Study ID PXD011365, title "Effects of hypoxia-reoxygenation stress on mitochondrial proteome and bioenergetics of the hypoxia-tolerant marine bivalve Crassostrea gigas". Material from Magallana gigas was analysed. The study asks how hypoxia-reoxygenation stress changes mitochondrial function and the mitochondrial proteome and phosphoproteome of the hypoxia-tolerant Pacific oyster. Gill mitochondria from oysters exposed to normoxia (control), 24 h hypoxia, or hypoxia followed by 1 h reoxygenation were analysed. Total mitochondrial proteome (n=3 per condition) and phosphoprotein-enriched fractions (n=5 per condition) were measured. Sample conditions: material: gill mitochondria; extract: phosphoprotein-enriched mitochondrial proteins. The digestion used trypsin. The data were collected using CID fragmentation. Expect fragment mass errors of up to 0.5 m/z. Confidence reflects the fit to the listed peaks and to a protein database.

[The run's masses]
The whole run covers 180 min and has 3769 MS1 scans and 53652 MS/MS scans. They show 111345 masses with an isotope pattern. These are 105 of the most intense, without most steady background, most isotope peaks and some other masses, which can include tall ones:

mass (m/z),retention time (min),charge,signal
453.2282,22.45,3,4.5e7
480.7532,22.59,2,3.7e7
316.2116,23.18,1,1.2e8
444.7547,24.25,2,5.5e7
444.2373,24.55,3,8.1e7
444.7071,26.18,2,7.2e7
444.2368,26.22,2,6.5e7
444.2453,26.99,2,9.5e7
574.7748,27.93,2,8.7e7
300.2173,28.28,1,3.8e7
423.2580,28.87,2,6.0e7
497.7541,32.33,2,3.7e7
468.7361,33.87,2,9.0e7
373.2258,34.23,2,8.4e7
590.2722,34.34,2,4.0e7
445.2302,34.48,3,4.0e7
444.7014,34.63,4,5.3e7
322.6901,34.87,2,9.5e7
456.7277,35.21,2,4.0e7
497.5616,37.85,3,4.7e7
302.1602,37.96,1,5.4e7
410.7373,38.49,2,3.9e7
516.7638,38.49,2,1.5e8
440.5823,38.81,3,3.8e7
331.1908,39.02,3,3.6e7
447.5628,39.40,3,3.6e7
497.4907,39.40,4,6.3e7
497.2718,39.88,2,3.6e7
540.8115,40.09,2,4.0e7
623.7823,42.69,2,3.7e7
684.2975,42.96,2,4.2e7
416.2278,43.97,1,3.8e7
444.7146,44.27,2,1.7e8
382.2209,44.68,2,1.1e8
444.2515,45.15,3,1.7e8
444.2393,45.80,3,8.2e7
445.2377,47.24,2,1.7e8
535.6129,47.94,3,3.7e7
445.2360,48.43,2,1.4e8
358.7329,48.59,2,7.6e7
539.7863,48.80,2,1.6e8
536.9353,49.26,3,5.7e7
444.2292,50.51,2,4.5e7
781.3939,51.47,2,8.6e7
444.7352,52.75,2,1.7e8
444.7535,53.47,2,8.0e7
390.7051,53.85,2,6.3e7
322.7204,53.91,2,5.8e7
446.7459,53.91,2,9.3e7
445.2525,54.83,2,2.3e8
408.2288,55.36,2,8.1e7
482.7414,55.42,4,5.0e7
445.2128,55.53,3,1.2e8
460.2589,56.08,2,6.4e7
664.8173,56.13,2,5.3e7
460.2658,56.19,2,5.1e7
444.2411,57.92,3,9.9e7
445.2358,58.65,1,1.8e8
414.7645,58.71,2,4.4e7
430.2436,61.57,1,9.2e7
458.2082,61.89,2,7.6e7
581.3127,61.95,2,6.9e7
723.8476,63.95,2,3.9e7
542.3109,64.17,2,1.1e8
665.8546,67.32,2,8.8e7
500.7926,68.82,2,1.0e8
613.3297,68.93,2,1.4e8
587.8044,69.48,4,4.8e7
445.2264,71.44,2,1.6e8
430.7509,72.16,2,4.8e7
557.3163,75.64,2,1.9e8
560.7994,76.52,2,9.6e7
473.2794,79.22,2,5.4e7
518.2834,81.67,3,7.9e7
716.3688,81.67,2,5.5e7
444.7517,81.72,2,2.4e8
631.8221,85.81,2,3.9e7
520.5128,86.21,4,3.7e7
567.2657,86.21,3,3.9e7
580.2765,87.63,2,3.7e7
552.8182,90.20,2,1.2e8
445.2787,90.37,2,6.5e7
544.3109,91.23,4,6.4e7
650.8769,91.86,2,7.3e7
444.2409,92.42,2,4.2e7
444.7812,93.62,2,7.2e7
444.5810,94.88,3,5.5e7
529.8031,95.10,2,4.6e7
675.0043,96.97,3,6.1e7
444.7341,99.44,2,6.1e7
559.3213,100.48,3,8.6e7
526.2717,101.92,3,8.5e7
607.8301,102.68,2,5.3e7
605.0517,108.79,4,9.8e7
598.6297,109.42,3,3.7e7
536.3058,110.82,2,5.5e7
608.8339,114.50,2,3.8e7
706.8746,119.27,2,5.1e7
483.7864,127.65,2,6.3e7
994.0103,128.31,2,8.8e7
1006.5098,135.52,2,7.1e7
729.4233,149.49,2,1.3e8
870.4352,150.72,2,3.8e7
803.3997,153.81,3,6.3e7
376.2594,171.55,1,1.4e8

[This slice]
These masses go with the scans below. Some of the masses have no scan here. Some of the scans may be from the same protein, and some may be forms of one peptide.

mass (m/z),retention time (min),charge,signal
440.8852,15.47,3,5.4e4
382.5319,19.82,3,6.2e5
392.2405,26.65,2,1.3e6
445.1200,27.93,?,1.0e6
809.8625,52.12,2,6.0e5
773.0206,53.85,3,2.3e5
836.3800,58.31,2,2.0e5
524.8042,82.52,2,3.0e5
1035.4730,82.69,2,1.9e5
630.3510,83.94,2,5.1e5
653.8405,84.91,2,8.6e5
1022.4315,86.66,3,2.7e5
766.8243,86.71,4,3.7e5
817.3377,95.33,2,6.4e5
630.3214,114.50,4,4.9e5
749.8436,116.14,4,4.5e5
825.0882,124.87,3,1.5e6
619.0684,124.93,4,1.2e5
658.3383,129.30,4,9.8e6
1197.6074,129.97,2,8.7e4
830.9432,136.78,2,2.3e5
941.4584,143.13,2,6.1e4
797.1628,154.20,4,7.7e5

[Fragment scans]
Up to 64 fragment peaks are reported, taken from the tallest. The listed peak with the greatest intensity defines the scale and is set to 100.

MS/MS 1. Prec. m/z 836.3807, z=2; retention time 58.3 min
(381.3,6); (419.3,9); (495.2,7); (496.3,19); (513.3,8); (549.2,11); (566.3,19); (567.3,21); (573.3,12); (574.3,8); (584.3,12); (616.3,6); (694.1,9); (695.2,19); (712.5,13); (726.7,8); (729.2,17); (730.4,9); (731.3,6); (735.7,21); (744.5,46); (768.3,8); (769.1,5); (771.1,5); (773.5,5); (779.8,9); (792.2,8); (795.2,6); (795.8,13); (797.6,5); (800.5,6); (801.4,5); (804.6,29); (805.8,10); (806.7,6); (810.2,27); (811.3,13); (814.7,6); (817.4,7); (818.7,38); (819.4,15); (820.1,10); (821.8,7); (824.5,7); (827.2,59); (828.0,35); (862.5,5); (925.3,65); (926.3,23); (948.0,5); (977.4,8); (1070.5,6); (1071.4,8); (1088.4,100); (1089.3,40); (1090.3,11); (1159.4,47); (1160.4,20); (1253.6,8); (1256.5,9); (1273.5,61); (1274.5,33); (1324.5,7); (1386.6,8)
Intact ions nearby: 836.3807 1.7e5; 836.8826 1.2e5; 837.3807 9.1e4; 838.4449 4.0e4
Candidate: IATLNAYDDEM[Oxidation]ANSK, almost certain, 99%
From: Neuronal membrane glycoprotein M6-b (A0A8W8KJ63, Magallana gigas)
Ions assigned: 381.3 b4-H2O | 419.3 y4 | 495.2 b5-H2O | 496.3 b5-NH3 | 513.3 b5 | 549.2 y5-NH3 | 566.3 b6-H2O or y5 | 567.3 b6-NH3 | 584.3 b6 | 694.1 y12++ | 695.2 y6 | 744.5 y13++ | 779.8 y14++ | 810.2 y7 | 811.3 y7 13C | 827.2 parent-H2O++ | 862.5 b8 | 925.3 y8 | 926.3 y8 13C | 977.4 b9 | 1070.5 y9-H2O | 1071.4 y9-NH3 | 1088.4 y9 | 1089.3 y9 13C | 1159.4 y10 | 1160.4 y10 13C | 1253.6 b11 | 1256.5 y11-NH3 | 1273.5 y11 | 1274.5 y11 13C | 1324.5 b12 | 1386.6 y12

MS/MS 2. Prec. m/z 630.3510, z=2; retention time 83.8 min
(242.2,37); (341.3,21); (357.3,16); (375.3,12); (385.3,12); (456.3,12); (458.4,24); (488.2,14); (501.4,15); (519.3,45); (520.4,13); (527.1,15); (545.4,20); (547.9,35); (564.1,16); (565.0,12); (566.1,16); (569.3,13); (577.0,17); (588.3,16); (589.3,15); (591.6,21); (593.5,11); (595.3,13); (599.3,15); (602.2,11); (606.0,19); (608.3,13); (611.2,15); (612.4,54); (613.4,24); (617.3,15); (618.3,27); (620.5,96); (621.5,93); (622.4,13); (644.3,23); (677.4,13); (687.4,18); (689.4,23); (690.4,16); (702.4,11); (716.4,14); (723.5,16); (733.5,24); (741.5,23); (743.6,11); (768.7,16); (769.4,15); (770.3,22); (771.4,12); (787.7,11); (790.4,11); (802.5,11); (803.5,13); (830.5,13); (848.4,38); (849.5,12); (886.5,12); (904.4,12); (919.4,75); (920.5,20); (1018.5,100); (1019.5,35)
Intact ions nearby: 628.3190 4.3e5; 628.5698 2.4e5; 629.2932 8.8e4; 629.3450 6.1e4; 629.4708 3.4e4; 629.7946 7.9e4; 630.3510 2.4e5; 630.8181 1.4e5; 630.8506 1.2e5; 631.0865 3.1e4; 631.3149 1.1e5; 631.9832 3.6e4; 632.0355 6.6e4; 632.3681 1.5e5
Candidate: LQVADLTGSSIR, almost certain, 99%
From: Mitochondrial ATP synthase regulatory component factor B (A0A8W8IC80, Magallana gigas)
Ions assigned: 242.2 b2 | 341.3 b3 | 375.3 y3 | 519.3 y5 | 520.4 y5 13C | 620.5 y6 | 716.4 y7-NH3 | 723.5 b7-H2O | 733.5 y7 | 741.5 b7 | 848.4 y8 | 849.5 y8 13C | 919.4 y9 | 920.5 y9 13C | 1018.5 y10 | 1019.5 y10 13C

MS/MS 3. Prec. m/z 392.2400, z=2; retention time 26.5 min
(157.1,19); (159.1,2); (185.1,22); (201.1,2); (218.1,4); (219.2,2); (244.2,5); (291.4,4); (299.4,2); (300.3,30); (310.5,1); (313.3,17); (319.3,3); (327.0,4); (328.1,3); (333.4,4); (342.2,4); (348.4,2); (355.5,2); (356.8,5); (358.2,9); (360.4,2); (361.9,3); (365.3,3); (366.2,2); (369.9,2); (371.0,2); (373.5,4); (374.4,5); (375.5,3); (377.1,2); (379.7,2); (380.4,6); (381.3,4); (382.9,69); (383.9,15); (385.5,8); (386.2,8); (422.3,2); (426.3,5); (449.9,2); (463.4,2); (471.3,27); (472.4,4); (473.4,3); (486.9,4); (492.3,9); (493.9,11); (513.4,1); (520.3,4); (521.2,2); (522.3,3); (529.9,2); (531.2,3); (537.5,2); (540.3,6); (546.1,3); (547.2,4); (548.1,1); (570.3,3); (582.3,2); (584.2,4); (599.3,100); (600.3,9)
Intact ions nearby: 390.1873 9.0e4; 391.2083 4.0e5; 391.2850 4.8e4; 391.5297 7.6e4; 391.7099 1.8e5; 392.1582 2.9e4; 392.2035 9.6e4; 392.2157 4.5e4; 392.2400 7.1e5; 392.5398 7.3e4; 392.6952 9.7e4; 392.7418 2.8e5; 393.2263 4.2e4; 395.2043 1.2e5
Candidate: AIQLNPK, almost certain, 99%
From: Regulator of microtubule dynamics protein 2 (A0A8W8I2W4, Magallana gigas)
Ions assigned: 157.1 a2 | 185.1 b2 | 244.2 y2 | 300.3 y5++ | 313.3 b3 | 358.2 y3 | 382.9 parent-H2O++ | 426.3 b4 | 471.3 y4 | 472.4 y4 13C | 522.3 b5-H2O | 540.3 b5 | 599.3 y5 | 600.3 y5 13C

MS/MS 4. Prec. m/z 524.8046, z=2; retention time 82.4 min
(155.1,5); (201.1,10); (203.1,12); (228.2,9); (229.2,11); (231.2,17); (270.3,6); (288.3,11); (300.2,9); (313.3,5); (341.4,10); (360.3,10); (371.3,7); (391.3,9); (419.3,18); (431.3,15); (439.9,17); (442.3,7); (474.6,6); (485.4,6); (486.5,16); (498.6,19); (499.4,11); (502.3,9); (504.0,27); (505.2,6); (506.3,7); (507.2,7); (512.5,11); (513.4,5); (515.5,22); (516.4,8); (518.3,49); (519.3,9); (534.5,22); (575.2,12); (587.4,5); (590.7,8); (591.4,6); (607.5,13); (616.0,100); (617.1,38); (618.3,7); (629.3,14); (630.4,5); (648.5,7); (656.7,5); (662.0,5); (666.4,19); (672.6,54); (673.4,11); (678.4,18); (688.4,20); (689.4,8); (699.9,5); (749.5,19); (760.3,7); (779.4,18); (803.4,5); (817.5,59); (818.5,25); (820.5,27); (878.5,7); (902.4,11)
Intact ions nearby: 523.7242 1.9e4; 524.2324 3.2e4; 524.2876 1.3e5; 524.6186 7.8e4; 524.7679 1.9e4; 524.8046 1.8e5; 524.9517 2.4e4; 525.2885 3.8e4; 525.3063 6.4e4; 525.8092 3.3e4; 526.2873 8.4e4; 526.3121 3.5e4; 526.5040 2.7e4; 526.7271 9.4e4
Candidate: DLAAAYVVVK, highly likely, 85%
From: Mitochondrial ATP synthase regulatory component factor B (A0A8W8IC80, Magallana gigas)
Ions assigned: 201.1 a2 | 228.2 y2-H2O | 229.2 b2 | 300.2 b3 | 371.3 b4 | 442.3 b5 | 587.4 b6-H2O | 607.5 y5 | 678.4 y6 | 749.5 y7 | 820.5 y8 | 902.4 b9

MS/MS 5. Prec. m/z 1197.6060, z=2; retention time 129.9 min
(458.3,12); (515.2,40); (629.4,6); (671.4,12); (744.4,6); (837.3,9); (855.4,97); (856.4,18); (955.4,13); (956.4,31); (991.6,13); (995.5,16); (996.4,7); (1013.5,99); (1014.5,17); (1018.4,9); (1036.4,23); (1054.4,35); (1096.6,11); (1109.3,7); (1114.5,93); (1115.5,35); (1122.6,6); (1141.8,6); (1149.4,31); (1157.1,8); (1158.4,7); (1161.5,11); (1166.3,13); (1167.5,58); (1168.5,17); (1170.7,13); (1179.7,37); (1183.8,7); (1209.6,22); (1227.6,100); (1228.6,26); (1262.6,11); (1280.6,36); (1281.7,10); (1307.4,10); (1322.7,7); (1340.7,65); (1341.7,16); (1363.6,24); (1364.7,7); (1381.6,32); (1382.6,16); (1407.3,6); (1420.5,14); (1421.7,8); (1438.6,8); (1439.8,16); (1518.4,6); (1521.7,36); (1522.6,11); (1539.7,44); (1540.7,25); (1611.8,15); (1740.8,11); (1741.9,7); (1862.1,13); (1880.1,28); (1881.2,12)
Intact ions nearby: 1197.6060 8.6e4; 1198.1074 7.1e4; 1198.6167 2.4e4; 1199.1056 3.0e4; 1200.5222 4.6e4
Candidate: YFTLEEGDVILTGTPSGVGPVDK, almost certain, 99%
From: Oxaloacetate tautomerase FAHD1, mitochondrial (CGI_10004852, K1PQ84, Magallana gigas)
Ions assigned: 458.3 y4 | 515.2 y5 | 671.4 y7 | 855.4 y9 | 856.4 y9 13C | 955.4 b8 | 956.4 y10 | 995.5 y11-H2O | 1013.5 y11 | 1014.5 y11 13C | 1036.4 b9-H2O | 1054.4 b9 | 1096.6 y12-H2O | 1114.5 y12 | 1115.5 y12 13C | 1149.4 b10-H2O | 1167.5 b10 | 1168.5 b10 13C | 1209.6 y13-H2O | 1227.6 y13 | 1228.6 y13 13C | 1262.6 b11-H2O | 1280.6 b11 | 1281.7 b11 13C | 1322.7 y14-H2O | 1340.7 y14 | 1341.7 y14 13C | 1363.6 b12-H2O | 1364.7 b12-H2O 13C | 1381.6 b12 | 1382.6 b12 13C | 1438.6 b13 | 1439.8 y15 | 1521.7 b14-H2O | 1522.6 b14-H2O 13C | 1539.7 b14 | 1540.7 b14 13C | 1611.8 y17 | 1740.8 y18 | 1741.9 y18 13C

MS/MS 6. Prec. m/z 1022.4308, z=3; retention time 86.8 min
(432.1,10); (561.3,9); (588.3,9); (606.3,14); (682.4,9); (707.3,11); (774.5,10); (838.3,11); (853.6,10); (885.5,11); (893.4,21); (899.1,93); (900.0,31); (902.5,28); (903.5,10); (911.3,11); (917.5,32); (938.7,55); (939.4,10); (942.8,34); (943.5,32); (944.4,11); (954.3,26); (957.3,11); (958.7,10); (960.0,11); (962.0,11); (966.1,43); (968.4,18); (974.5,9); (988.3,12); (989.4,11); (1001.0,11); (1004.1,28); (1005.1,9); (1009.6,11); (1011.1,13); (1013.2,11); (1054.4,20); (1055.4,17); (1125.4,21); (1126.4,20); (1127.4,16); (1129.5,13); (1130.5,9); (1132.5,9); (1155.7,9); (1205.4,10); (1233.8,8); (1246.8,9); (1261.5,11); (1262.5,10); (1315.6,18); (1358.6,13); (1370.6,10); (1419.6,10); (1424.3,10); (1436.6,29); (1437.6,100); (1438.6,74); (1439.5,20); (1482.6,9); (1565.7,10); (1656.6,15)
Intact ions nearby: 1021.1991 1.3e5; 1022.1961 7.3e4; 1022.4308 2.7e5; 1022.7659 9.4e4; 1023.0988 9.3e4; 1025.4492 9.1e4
Candidate: GEQEETKDDNDSKDDNDSVNFFSSVDK picked at isotope +1, highly likely, 90%
From: Regulator of microtubule dynamics protein 2 (A0A8W8I2W4, Magallana gigas)
Ions assigned: 682.4 y6 | 774.5 a7 | 911.3 b16++ | 917.5 b8 | 943.5 y8 | 944.4 y8 13C | 968.4 b17++ | 1129.5 y10 | 1130.5 y10 13C | 1246.8 y22++ | 1261.5 b11 | 1262.5 b11 13C | 1358.6 y12

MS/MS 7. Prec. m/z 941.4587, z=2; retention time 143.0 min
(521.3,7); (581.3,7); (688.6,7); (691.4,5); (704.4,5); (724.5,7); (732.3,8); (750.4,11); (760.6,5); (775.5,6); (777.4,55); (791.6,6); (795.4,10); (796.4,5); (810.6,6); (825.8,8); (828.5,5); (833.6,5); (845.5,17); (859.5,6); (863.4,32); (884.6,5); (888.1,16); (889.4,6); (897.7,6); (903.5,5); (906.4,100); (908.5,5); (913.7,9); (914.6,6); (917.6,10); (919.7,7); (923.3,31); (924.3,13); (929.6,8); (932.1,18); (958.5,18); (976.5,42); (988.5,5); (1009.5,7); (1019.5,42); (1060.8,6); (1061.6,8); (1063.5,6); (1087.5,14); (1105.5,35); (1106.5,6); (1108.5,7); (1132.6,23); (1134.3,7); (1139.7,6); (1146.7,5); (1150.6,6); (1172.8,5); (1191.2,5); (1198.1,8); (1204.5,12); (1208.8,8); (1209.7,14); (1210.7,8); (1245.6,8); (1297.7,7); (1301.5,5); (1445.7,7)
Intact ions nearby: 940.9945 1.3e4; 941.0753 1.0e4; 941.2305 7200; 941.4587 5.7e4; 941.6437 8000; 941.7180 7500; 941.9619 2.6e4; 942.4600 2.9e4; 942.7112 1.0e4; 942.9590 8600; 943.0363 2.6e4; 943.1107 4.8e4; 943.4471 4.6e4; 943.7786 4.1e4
Candidate: DTFGSELLIEPVDGDFK, highly likely, 90%
From: 1-phosphatidylinositol 4,5-bisphosphate phosphodiesterase gamma (CGI_10008557, K1PD91, Magallana gigas)
Ions assigned: 581.3 y5 | 732.3 b7-H2O | 750.4 b7 | 777.4 y7 | 833.6 y15++ | 845.5 b8-H2O | 863.4 b8 | 906.4 y8 | 958.5 b9-H2O | 976.5 b9 | 1019.5 y9 | 1087.5 b10-H2O | 1105.5 b10 | 1106.5 b10 13C | 1132.6 y10 | 1245.6 y11 | 1301.5 b12 | 1445.7 a14

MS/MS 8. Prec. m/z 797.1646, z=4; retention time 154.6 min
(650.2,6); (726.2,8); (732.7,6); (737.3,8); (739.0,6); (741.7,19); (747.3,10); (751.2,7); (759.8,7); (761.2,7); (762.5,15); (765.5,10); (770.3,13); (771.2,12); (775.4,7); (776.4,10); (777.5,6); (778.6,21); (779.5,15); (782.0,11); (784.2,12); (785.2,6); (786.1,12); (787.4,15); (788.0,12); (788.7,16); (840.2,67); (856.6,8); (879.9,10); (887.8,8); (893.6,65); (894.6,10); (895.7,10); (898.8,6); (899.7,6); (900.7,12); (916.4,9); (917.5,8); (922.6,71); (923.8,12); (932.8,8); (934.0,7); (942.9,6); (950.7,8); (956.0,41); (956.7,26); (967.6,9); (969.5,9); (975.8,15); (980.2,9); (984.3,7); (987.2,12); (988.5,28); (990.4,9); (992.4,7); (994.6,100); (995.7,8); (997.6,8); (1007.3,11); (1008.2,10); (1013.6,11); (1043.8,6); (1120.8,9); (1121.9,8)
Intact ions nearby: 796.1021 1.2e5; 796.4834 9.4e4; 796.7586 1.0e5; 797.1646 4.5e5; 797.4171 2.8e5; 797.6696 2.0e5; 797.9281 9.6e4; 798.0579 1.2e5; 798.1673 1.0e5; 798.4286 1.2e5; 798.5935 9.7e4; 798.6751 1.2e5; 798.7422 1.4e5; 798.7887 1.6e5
Candidate: GFDTSC[Carbamidomethyl]PIGDLISKDKLPNPENVQLWLK picked at isotope +1, about even, 40%
From: Oxaloacetate tautomerase FAHD1, mitochondrial (CGI_10004852, K1PQ84, Magallana gigas), if the peptide is right
Ions assigned: 650.2 b6-H2O | 747.3 b7-H2O | 840.2 y22+++ | 893.6 y23+++ | 900.7 y7 | 922.6 y24+++ | 956.0 y25+++ | 994.6 y26+++

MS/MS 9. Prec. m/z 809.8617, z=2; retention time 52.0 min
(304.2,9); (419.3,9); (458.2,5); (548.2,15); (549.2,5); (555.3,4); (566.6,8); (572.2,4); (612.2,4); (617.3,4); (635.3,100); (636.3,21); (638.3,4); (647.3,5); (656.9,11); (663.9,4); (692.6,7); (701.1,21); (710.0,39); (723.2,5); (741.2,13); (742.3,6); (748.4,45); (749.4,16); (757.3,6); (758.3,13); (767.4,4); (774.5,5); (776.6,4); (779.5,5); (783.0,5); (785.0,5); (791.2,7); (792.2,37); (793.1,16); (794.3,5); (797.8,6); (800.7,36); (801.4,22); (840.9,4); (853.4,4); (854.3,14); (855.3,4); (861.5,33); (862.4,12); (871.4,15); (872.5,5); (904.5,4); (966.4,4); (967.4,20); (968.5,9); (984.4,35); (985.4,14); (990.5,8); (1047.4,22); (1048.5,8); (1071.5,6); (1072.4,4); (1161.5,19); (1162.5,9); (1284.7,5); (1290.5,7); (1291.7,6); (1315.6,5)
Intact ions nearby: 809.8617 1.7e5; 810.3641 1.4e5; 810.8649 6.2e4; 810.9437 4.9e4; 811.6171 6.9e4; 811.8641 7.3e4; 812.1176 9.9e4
Candidate: AEQENGELLSEDER, almost certain, 99%
From: Neuronal membrane glycoprotein M6-b (A0A8W8KJ63, Magallana gigas)
Ions assigned: 304.2 y2 | 419.3 y3 | 458.2 b4 | 548.2 y4 | 549.2 y4 13C | 555.3 b5-NH3 | 572.2 b5 | 612.2 b6-NH3 | 617.3 y5-H2O | 635.3 y5 | 636.3 y5 13C | 701.1 y12-H2O++ | 710.0 y12++ | 741.2 b7-NH3 | 742.3 b7-NH3 13C | 748.4 y6 | 749.4 y6 13C | 758.3 b7 | 774.5 y13++ | 800.7 parent-H2O++ | 853.4 b8-H2O | 854.3 b8-NH3 | 855.3 b8-NH3 13C | 861.5 y7 | 862.4 y7 13C | 871.4 b8 | 872.5 b8 13C | 966.4 b9-H2O | 967.4 b9-NH3 | 968.5 b9-NH3 13C | 984.4 b9 | 985.4 b9 13C | 990.5 y8 | 1047.4 y9 | 1048.5 y9 13C | 1071.5 b10 | 1072.4 b10 13C | 1161.5 y10 | 1162.5 y10 13C | 1290.5 y11 | 1291.7 y11 13C | 1315.6 b12

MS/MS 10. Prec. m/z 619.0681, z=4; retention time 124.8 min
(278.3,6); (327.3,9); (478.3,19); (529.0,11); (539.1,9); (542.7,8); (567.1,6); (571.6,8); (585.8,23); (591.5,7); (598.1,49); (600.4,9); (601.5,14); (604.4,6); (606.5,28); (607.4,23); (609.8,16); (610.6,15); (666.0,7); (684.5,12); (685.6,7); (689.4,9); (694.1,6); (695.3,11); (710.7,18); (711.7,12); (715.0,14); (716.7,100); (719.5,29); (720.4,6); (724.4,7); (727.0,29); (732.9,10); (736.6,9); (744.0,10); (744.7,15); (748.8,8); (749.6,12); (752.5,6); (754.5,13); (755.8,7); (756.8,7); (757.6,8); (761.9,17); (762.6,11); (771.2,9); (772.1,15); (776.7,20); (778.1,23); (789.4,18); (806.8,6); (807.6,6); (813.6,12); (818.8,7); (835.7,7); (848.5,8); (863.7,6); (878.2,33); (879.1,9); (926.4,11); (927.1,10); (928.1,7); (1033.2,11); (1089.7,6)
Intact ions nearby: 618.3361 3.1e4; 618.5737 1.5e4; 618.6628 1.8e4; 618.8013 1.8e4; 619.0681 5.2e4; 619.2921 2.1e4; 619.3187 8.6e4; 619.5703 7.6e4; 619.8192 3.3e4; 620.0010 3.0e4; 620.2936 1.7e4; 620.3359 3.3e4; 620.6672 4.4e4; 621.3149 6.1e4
Candidate: AAAIPVVSQDDKTAEEEIQSLMK, almost certain, 99%
From: Regulator of microtubule dynamics protein 2 (A0A8W8I2W4, Magallana gigas)
Ions assigned: 278.3 y2 | 327.3 b4 | 478.3 y4 | 598.1 b12++ | 604.4 b7-H2O | 606.5 y5 | 684.5 b14++ | 716.7 y19+++ | 719.5 y6 | 720.4 y6 13C | 752.5 y13-H2O++ | 778.1 y21+++ | 813.6 b16++ | 818.8 y14++ | 848.5 y7 | 878.2 b17++ | 1033.2 b20-H2O++

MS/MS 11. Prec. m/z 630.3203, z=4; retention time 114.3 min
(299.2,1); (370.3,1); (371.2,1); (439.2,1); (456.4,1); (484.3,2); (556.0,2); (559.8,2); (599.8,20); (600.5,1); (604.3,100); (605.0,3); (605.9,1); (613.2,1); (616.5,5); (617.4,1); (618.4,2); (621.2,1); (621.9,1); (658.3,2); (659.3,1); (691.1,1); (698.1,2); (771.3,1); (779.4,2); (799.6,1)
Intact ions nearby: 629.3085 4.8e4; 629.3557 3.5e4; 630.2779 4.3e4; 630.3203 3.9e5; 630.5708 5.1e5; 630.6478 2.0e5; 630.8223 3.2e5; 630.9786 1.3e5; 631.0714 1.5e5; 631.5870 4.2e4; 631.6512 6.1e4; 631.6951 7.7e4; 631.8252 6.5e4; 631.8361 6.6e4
Candidate: DLINGYTIRC[Carbamidomethyl]SNHQELLAC[Carbamidomethyl]LK, about even, 60%
From: Bardet-Biedl syndrome 2 protein homolog (A0A8W8N9F1, Magallana gigas), if the peptide is right
Ions assigned: 604.3 y5 | 658.3 b6-H2O | 659.3 b6-H2O 13C

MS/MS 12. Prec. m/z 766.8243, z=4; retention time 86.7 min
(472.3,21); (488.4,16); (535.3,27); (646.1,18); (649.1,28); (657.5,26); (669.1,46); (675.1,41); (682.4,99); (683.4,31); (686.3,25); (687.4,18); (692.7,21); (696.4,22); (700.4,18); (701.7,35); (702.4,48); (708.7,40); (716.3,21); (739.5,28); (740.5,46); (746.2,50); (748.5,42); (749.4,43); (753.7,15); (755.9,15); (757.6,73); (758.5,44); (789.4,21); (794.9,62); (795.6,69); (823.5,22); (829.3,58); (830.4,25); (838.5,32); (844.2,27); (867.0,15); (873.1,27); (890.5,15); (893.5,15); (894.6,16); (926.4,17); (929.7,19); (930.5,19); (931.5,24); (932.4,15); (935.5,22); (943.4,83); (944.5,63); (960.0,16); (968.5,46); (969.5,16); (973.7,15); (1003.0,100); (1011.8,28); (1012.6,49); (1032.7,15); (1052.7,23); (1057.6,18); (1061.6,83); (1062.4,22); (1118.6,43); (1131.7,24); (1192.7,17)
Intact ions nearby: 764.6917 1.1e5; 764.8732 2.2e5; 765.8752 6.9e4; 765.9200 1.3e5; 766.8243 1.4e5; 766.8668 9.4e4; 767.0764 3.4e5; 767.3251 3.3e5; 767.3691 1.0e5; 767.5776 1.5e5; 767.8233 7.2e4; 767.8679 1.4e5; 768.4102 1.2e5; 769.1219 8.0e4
Candidate: GEQEETKDDNDSKDDNDSVNFFSSVDK, almost certain, 99%
From: Regulator of microtubule dynamics protein 2 (A0A8W8I2W4, Magallana gigas)
Ions assigned: 472.3 y8++ | 535.3 y5 | 675.1 b18+++ or b12++ | 682.4 y6 | 683.4 y6 13C | 746.2 b20+++ | 794.9 y14++ | 829.3 y7 | 830.4 y7 13C | 926.4 y8-NH3 | 943.4 y8 | 944.5 y8 13C | 968.5 b17++ | 1003.0 y26+++ or b18-H2O++ | 1011.8 b18++ | 1061.6 b19++ | 1118.6 b20++

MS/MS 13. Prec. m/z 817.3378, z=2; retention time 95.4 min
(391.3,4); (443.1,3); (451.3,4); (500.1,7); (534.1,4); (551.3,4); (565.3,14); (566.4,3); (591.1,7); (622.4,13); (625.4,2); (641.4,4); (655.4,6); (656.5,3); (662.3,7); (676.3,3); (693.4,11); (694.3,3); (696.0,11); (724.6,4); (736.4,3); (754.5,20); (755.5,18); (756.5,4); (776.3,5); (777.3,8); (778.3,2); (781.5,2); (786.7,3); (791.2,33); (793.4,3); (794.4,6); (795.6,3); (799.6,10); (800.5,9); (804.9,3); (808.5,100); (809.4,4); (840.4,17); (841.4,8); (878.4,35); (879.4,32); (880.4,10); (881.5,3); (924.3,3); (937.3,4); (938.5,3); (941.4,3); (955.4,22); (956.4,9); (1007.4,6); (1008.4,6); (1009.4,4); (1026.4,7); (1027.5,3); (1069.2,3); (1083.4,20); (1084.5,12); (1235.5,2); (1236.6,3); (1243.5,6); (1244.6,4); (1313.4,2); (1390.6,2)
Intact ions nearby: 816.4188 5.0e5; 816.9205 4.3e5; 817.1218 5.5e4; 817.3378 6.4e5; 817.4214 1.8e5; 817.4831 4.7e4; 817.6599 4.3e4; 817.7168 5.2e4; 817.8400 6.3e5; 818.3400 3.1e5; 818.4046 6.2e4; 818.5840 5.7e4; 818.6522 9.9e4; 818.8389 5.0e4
Candidate: QDFC[Carbamidomethyl]GADFQNFER, almost certain, 99%
From: Neuronal membrane glycoprotein M6-b (A0A8W8KJ63, Magallana gigas)
Ions assigned: 391.3 b3 | 451.3 y3 | 534.1 b4-NH3 | 551.3 b4 | 565.3 y4 | 566.4 y4 13C | 591.1 b5-NH3 | 622.4 y10++ | 662.3 b6-NH3 | 676.3 y5-NH3 | 693.4 y5 | 694.3 y5 13C | 696.0 y11++ | 776.3 b7-H2O | 777.3 b7-NH3 | 778.3 b7-NH3 13C | 794.4 b7 | 795.6 b7 13C | 808.5 parent-H2O++ | 840.4 y6 | 841.4 y6 13C | 924.3 b8-NH3 | 941.4 b8 | 955.4 y7 | 956.4 y7 13C | 1026.4 y8 | 1027.5 y8 13C | 1083.4 y9 | 1084.5 y9 13C | 1243.5 y10 | 1244.6 y10 13C | 1313.4 b11-NH3 | 1390.6 y11

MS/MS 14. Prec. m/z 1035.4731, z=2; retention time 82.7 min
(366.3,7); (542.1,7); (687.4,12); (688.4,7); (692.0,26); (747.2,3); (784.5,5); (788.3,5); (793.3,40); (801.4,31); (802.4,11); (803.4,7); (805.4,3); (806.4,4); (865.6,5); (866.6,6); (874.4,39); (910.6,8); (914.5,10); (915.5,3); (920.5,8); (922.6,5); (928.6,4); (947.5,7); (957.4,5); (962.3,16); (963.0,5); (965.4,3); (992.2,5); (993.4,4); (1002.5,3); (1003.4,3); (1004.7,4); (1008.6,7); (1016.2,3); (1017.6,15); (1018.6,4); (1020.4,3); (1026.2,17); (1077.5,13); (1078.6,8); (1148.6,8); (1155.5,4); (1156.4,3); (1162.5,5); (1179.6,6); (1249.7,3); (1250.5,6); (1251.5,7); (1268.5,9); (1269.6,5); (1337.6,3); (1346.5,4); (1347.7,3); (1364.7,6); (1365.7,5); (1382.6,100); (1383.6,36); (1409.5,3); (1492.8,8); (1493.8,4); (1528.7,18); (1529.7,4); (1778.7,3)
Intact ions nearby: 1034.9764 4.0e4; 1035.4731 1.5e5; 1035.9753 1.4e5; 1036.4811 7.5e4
Candidate: QIDESSC[Carbamidomethyl]TAYINPNELSK picked at isotope +1, highly likely, 90%
From: 1-phosphatidylinositol 4,5-bisphosphate phosphodiesterase gamma (CGI_10008557, K1PD91, Magallana gigas)
Ions assigned: 687.4 y6 | 688.4 y6 13C | 784.5 y7-NH3 | 801.4 y7 | 802.4 y7 13C | 914.5 y8 or y16++ | 1026.2 parent-H2O++ | 1077.5 y9 | 1078.6 y9 13C | 1148.6 y10 | 1155.5 b10 | 1156.4 b10 13C | 1249.7 y11 | 1250.5 b11-H2O | 1251.5 b11-NH3 | 1268.5 b11 | 1269.6 b11 13C | 1364.7 b12-H2O | 1382.6 b12 | 1383.6 b12 13C

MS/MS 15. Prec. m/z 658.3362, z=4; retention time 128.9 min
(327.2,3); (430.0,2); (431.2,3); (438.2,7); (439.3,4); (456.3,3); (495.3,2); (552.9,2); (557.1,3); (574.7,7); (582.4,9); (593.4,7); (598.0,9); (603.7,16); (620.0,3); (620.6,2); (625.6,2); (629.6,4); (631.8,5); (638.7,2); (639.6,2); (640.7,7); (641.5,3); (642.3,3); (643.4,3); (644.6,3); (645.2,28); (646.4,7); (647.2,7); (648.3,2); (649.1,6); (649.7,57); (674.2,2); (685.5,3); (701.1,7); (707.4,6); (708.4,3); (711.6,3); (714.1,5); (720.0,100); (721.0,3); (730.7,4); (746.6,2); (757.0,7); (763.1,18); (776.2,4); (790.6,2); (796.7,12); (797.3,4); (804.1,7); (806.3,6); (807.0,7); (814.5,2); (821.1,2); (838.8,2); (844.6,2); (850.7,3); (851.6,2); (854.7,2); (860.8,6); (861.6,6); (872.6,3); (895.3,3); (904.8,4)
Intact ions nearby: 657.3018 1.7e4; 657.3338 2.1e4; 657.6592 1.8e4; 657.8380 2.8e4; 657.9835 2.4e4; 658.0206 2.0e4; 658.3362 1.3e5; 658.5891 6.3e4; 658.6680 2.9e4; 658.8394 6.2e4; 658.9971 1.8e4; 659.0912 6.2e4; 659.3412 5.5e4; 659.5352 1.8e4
Candidate: unassigned

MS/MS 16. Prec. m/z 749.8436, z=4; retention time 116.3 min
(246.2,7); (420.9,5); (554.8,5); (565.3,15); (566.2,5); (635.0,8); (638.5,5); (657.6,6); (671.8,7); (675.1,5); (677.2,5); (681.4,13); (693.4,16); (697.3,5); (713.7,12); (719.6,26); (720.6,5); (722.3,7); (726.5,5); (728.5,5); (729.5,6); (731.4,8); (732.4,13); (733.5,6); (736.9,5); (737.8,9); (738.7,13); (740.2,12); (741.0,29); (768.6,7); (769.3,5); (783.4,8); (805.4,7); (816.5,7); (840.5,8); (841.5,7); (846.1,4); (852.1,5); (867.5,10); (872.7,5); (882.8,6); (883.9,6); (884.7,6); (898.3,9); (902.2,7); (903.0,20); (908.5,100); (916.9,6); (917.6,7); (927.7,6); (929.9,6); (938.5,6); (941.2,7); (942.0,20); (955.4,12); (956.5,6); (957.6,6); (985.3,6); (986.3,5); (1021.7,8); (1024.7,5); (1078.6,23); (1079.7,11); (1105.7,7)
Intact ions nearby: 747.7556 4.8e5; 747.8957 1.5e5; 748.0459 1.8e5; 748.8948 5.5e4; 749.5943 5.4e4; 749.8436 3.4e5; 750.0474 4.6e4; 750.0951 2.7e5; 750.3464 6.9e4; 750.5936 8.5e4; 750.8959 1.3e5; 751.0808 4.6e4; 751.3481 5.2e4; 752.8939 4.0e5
Candidate: C[Carbamidomethyl]IYLVHYGLDKQDFC[Carbamidomethyl]GADFQNFER picked at isotope +1, almost certain, 98%
From: Neuronal membrane glycoprotein M6-b (A0A8W8KJ63, Magallana gigas)
Ions assigned: 246.2 a2 | 565.3 y4 | 566.2 y4 13C | 681.4 b17+++ | 693.4 y5 | 719.6 b18+++ | 737.8 y18+++ or b12-NH3++ | 783.4 y19+++ | 840.5 y6 | 898.3 b22+++ | 908.5 y22+++ | 938.5 y7-NH3 | 955.4 y7 | 956.5 y7 13C | 1078.6 b18++ | 1105.7 y18++

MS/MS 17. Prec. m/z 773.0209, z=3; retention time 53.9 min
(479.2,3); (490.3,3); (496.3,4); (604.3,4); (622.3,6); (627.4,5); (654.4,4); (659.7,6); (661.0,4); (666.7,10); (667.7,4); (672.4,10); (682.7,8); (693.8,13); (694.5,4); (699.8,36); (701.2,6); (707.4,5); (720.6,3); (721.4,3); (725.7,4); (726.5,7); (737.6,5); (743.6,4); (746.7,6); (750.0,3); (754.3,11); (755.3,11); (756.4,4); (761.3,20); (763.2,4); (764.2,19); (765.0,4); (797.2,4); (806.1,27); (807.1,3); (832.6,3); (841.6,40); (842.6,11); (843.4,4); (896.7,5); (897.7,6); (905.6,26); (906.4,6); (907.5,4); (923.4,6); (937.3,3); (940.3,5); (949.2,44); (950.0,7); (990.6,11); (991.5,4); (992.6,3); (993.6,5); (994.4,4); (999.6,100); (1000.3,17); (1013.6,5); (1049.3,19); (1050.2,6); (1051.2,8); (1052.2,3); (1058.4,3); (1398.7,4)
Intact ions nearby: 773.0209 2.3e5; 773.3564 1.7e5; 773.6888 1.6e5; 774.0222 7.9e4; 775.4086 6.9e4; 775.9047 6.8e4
Candidate: GYVTSQAC[Carbamidomethyl]SGTAEHSLTTQYR, highly likely, 90%
From: Interferon-induced protein 44-like protein (CGI_10024071, K1QNQ2, Magallana gigas)
Ions assigned: 490.3 b5-H2O | 666.7 y18+++ | 693.8 y19-H2O+++ | 699.8 y19+++ | 707.4 b7 | 754.3 y20+++ | 806.1 y14++ | 841.6 y15++ | 905.6 y16++ | 937.3 b9-NH3 | 949.2 y17++ | 990.6 b19++ or y18-H2O++ | 999.6 y18++ | 1049.3 y19++

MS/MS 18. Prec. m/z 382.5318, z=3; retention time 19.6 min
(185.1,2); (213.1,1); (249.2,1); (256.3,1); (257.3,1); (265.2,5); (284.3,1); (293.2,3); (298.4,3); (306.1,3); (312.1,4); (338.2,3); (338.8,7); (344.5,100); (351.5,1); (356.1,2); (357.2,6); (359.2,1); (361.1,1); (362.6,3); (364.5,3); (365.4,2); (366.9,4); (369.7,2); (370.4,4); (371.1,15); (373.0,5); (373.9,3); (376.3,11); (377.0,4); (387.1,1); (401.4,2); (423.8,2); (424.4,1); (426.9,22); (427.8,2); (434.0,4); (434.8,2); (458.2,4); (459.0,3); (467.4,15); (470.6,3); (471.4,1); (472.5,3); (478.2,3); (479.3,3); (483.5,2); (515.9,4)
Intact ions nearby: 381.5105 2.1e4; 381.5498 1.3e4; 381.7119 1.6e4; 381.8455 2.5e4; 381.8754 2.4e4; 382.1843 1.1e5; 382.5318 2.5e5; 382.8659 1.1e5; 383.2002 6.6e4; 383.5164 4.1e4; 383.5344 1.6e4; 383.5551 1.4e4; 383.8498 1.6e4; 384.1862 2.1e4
Candidate: DPSNHHLLGR, almost certain, 98%
From: Regulator of microtubule dynamics protein 2 (A0A8W8I2W4, Magallana gigas)
Ions assigned: 344.5 y9+++ or b6++ | 467.4 y8++

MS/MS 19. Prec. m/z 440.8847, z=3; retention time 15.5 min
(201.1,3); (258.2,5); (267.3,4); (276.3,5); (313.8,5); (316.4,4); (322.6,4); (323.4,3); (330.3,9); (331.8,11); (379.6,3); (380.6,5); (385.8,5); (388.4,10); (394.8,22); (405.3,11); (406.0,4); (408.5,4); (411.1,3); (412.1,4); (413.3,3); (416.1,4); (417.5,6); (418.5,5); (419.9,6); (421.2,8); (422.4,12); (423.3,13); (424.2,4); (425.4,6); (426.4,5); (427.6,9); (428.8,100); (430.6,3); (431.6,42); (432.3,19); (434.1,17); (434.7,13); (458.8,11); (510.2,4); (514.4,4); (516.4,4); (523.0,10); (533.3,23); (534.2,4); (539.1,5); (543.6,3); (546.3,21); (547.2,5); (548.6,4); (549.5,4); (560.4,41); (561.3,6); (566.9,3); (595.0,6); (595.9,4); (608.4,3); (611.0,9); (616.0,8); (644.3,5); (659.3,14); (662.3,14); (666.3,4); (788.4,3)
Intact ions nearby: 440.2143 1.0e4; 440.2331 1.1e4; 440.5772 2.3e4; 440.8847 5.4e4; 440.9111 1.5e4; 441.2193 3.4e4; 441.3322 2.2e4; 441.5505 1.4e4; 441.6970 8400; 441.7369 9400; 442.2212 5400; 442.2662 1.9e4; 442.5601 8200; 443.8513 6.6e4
Candidate: DKSSGAIEQETR, almost certain, 99%
From: non-specific protein-tyrosine kinase (CGI_10019934, K1PKI5, Magallana gigas)
Ions assigned: 330.3 b7++ | 331.8 y5++ | 388.4 y6++ | 394.8 b8++ | 405.3 y3 | 458.8 b9++ | 533.3 y4 | 534.2 y4 13C | 546.3 b6 | 547.2 b6 13C | 644.3 y5-H2O | 659.3 b7 | 662.3 y5 | 788.4 b8

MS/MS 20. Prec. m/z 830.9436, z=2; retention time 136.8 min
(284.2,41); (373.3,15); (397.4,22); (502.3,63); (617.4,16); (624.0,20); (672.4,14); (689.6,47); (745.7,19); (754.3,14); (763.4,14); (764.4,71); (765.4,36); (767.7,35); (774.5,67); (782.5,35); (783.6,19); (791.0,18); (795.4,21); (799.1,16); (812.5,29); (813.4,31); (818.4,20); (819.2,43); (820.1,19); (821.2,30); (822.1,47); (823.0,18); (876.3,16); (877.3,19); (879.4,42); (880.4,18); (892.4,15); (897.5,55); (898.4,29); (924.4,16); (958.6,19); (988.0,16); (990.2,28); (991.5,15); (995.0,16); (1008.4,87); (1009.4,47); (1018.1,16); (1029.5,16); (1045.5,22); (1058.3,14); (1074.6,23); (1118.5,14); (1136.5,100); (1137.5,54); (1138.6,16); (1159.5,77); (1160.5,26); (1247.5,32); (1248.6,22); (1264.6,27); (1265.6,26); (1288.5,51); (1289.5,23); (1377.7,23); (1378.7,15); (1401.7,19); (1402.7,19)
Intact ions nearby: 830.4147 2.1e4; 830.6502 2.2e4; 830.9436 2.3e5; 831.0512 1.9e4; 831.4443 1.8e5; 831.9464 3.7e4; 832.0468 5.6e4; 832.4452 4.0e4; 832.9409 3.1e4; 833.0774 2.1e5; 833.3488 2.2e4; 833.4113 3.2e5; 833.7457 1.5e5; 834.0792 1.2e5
Candidate: [Acetyl]-AGLLQKEDFDELLK, almost certain, 99%
From: Interferon-induced protein 44-like protein (CGI_10024071, K1QNQ2, Magallana gigas)
Ions assigned: 284.2 b3 | 373.3 y3 | 502.3 y4 | 617.4 y5 | 689.6 y11++ | 764.4 y6 | 765.4 y6 13C | 774.5 y13++ | 782.5 b7 | 783.6 b7 13C | 822.1 parent-H2O++ | 879.4 y7 | 897.5 b8 | 898.4 b8 13C | 1008.4 y8 | 1009.4 y8 13C | 1118.5 y9-H2O | 1136.5 y9 | 1137.5 y9 13C | 1159.5 b10 | 1160.5 b10 13C | 1264.6 y10 | 1265.6 y10 13C | 1288.5 b11 | 1289.5 b11 13C | 1377.7 y11 | 1378.7 y11 13C | 1401.7 b12 | 1402.7 b12 13C

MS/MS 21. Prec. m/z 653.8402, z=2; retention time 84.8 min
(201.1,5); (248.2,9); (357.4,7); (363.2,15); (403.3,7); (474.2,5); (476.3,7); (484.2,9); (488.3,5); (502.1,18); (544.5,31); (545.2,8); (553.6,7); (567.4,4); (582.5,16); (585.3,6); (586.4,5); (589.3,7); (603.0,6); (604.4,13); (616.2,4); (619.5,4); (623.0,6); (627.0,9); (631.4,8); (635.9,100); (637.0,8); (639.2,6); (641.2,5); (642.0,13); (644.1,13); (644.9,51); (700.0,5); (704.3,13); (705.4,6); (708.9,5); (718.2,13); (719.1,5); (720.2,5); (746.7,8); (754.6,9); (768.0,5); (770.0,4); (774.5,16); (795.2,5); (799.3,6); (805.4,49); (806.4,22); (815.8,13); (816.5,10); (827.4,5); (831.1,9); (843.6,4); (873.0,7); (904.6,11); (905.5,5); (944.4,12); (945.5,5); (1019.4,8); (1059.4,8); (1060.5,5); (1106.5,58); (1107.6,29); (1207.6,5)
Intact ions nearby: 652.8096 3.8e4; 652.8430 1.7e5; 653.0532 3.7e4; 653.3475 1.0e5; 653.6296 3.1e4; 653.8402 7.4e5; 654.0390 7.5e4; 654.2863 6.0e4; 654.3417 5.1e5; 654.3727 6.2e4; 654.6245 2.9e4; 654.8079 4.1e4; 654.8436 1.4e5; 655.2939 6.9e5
Candidate: VTSDVTDLIDTK, almost certain, 99%
From: WSC domain-containing protein (A0A8W8NJY1, Magallana gigas)
Ions assigned: 201.1 b2 | 248.2 y2 | 363.2 y3 | 474.2 a5 | 476.3 y4 | 484.2 b5-H2O | 502.1 b5 | 585.3 b6-H2O | 589.3 y5 | 604.4 y11++ | 644.9 parent-H2O++ | 704.3 y6 | 705.4 y6 13C | 718.2 b7 | 719.1 b7 13C | 805.4 y7 | 806.4 y7 13C | 904.6 y8 | 905.5 y8 13C | 944.4 b9 | 945.5 b9 13C | 1019.4 y9 | 1059.4 b10 | 1060.5 b10 13C | 1106.5 y10 | 1107.6 y10 13C | 1207.6 y11

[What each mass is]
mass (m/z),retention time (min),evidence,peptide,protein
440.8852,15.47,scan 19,DKSSGAIEQETR,non-specific protein-tyrosine kinase (K1PKI5)
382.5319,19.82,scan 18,DPSNHHLLGR,Regulator of microtubule dynamics protein 2 (A0A8W8I2W4)
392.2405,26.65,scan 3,AIQLNPK,Regulator of microtubule dynamics protein 2 (A0A8W8I2W4)
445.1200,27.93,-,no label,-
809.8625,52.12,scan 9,AEQENGELLSEDER,Neuronal membrane glycoprotein M6-b (A0A8W8KJ63)
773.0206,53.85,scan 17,GYVTSQAC[Carbamidomethyl]SGTAEHSLTTQYR,Interferon-induced protein 44-like protein (K1QNQ2)
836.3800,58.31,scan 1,IATLNAYDDEM[Oxidation]ANSK,Neuronal membrane glycoprotein M6-b (A0A8W8KJ63)
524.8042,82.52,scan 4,DLAAAYVVVK,Mitochondrial ATP synthase regulatory component factor B (A0A8W8IC80)
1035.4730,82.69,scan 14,QIDESSC[Carbamidomethyl]TAYINPNELSK picked at isotope +1,"1-phosphatidylinositol 4,5-bisphosphate phosphodiesterase gamma (K1PD91)"
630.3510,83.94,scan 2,LQVADLTGSSIR,Mitochondrial ATP synthase regulatory component factor B (A0A8W8IC80)
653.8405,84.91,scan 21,VTSDVTDLIDTK,WSC domain-containing protein (A0A8W8NJY1)
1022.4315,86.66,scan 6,GEQEETKDDNDSKDDNDSVNFFSSVDK picked at isotope +1,Regulator of microtubule dynamics protein 2 (A0A8W8I2W4)
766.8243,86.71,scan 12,GEQEETKDDNDSKDDNDSVNFFSSVDK,Regulator of microtubule dynamics protein 2 (A0A8W8I2W4)
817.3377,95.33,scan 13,QDFC[Carbamidomethyl]GADFQNFER,Neuronal membrane glycoprotein M6-b (A0A8W8KJ63)
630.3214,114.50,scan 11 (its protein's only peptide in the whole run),DLINGYTIRC[Carbamidomethyl]SNHQELLAC[Carbamidomethyl]LK (uncertain),"Bardet-Biedl syndrome 2 protein homolog (A0A8W8N9F1), if the peptide is right (rests on one peptide)"
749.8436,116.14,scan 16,C[Carbamidomethyl]IYLVHYGLDKQDFC[Carbamidomethyl]GADFQNFER picked at isotope +1,Neuronal membrane glycoprotein M6-b (A0A8W8KJ63)
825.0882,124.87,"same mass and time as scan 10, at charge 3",AAAIPVVSQDDKTAEEEIQSLMK,Regulator of microtubule dynamics protein 2 (A0A8W8I2W4)
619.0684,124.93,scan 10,AAAIPVVSQDDKTAEEEIQSLMK,Regulator of microtubule dynamics protein 2 (A0A8W8I2W4)
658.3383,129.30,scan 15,no label,-
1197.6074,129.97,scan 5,YFTLEEGDVILTGTPSGVGPVDK,"Oxaloacetate tautomerase FAHD1, mitochondrial (K1PQ84)"
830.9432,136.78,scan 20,[Acetyl]-AGLLQKEDFDELLK,Interferon-induced protein 44-like protein (K1QNQ2)
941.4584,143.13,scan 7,DTFGSELLIEPVDGDFK,"1-phosphatidylinositol 4,5-bisphosphate phosphodiesterase gamma (K1PD91)"
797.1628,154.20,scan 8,GFDTSC[Carbamidomethyl]PIGDLISKDKLPNPENVQLWLK picked at isotope +1 (only a guess),"Oxaloacetate tautomerase FAHD1, mitochondrial (K1PQ84), if the peptide is right"

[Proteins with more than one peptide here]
- Scans 1, 9, 13 and 16: 4 peptides of Neuronal membrane glycoprotein M6-b (A0A8W8KJ63, Magallana gigas). These scans cover residues 12-25, 196-219 and 261-275 of its 369 residues.
- Scans 2 and 4: 2 peptides of Mitochondrial ATP synthase regulatory component factor B (A0A8W8IC80, Magallana gigas). These scans cover residues 104-113 and 146-157 of its 287 residues.
- Scans 3, 6, 10, 12 and 18: 4 peptides of Regulator of microtubule dynamics protein 2 (A0A8W8I2W4, Magallana gigas). These scans cover residues 123-149, 260-276 and 349-371 of its 375 residues.
- Scans 7 and 14: 2 peptides of 1-phosphatidylinositol 4,5-bisphosphate phosphodiesterase gamma (CGI_10008557, K1PD91, Magallana gigas). These scans cover residues 407-423 and 747-764 of its 1286 residues.
- Scans 17 and 20: 2 peptides of Interferon-induced protein 44-like protein (CGI_10024071, K1QNQ2, Magallana gigas). These scans cover residues 3-16 and 247-267 of its 471 residues.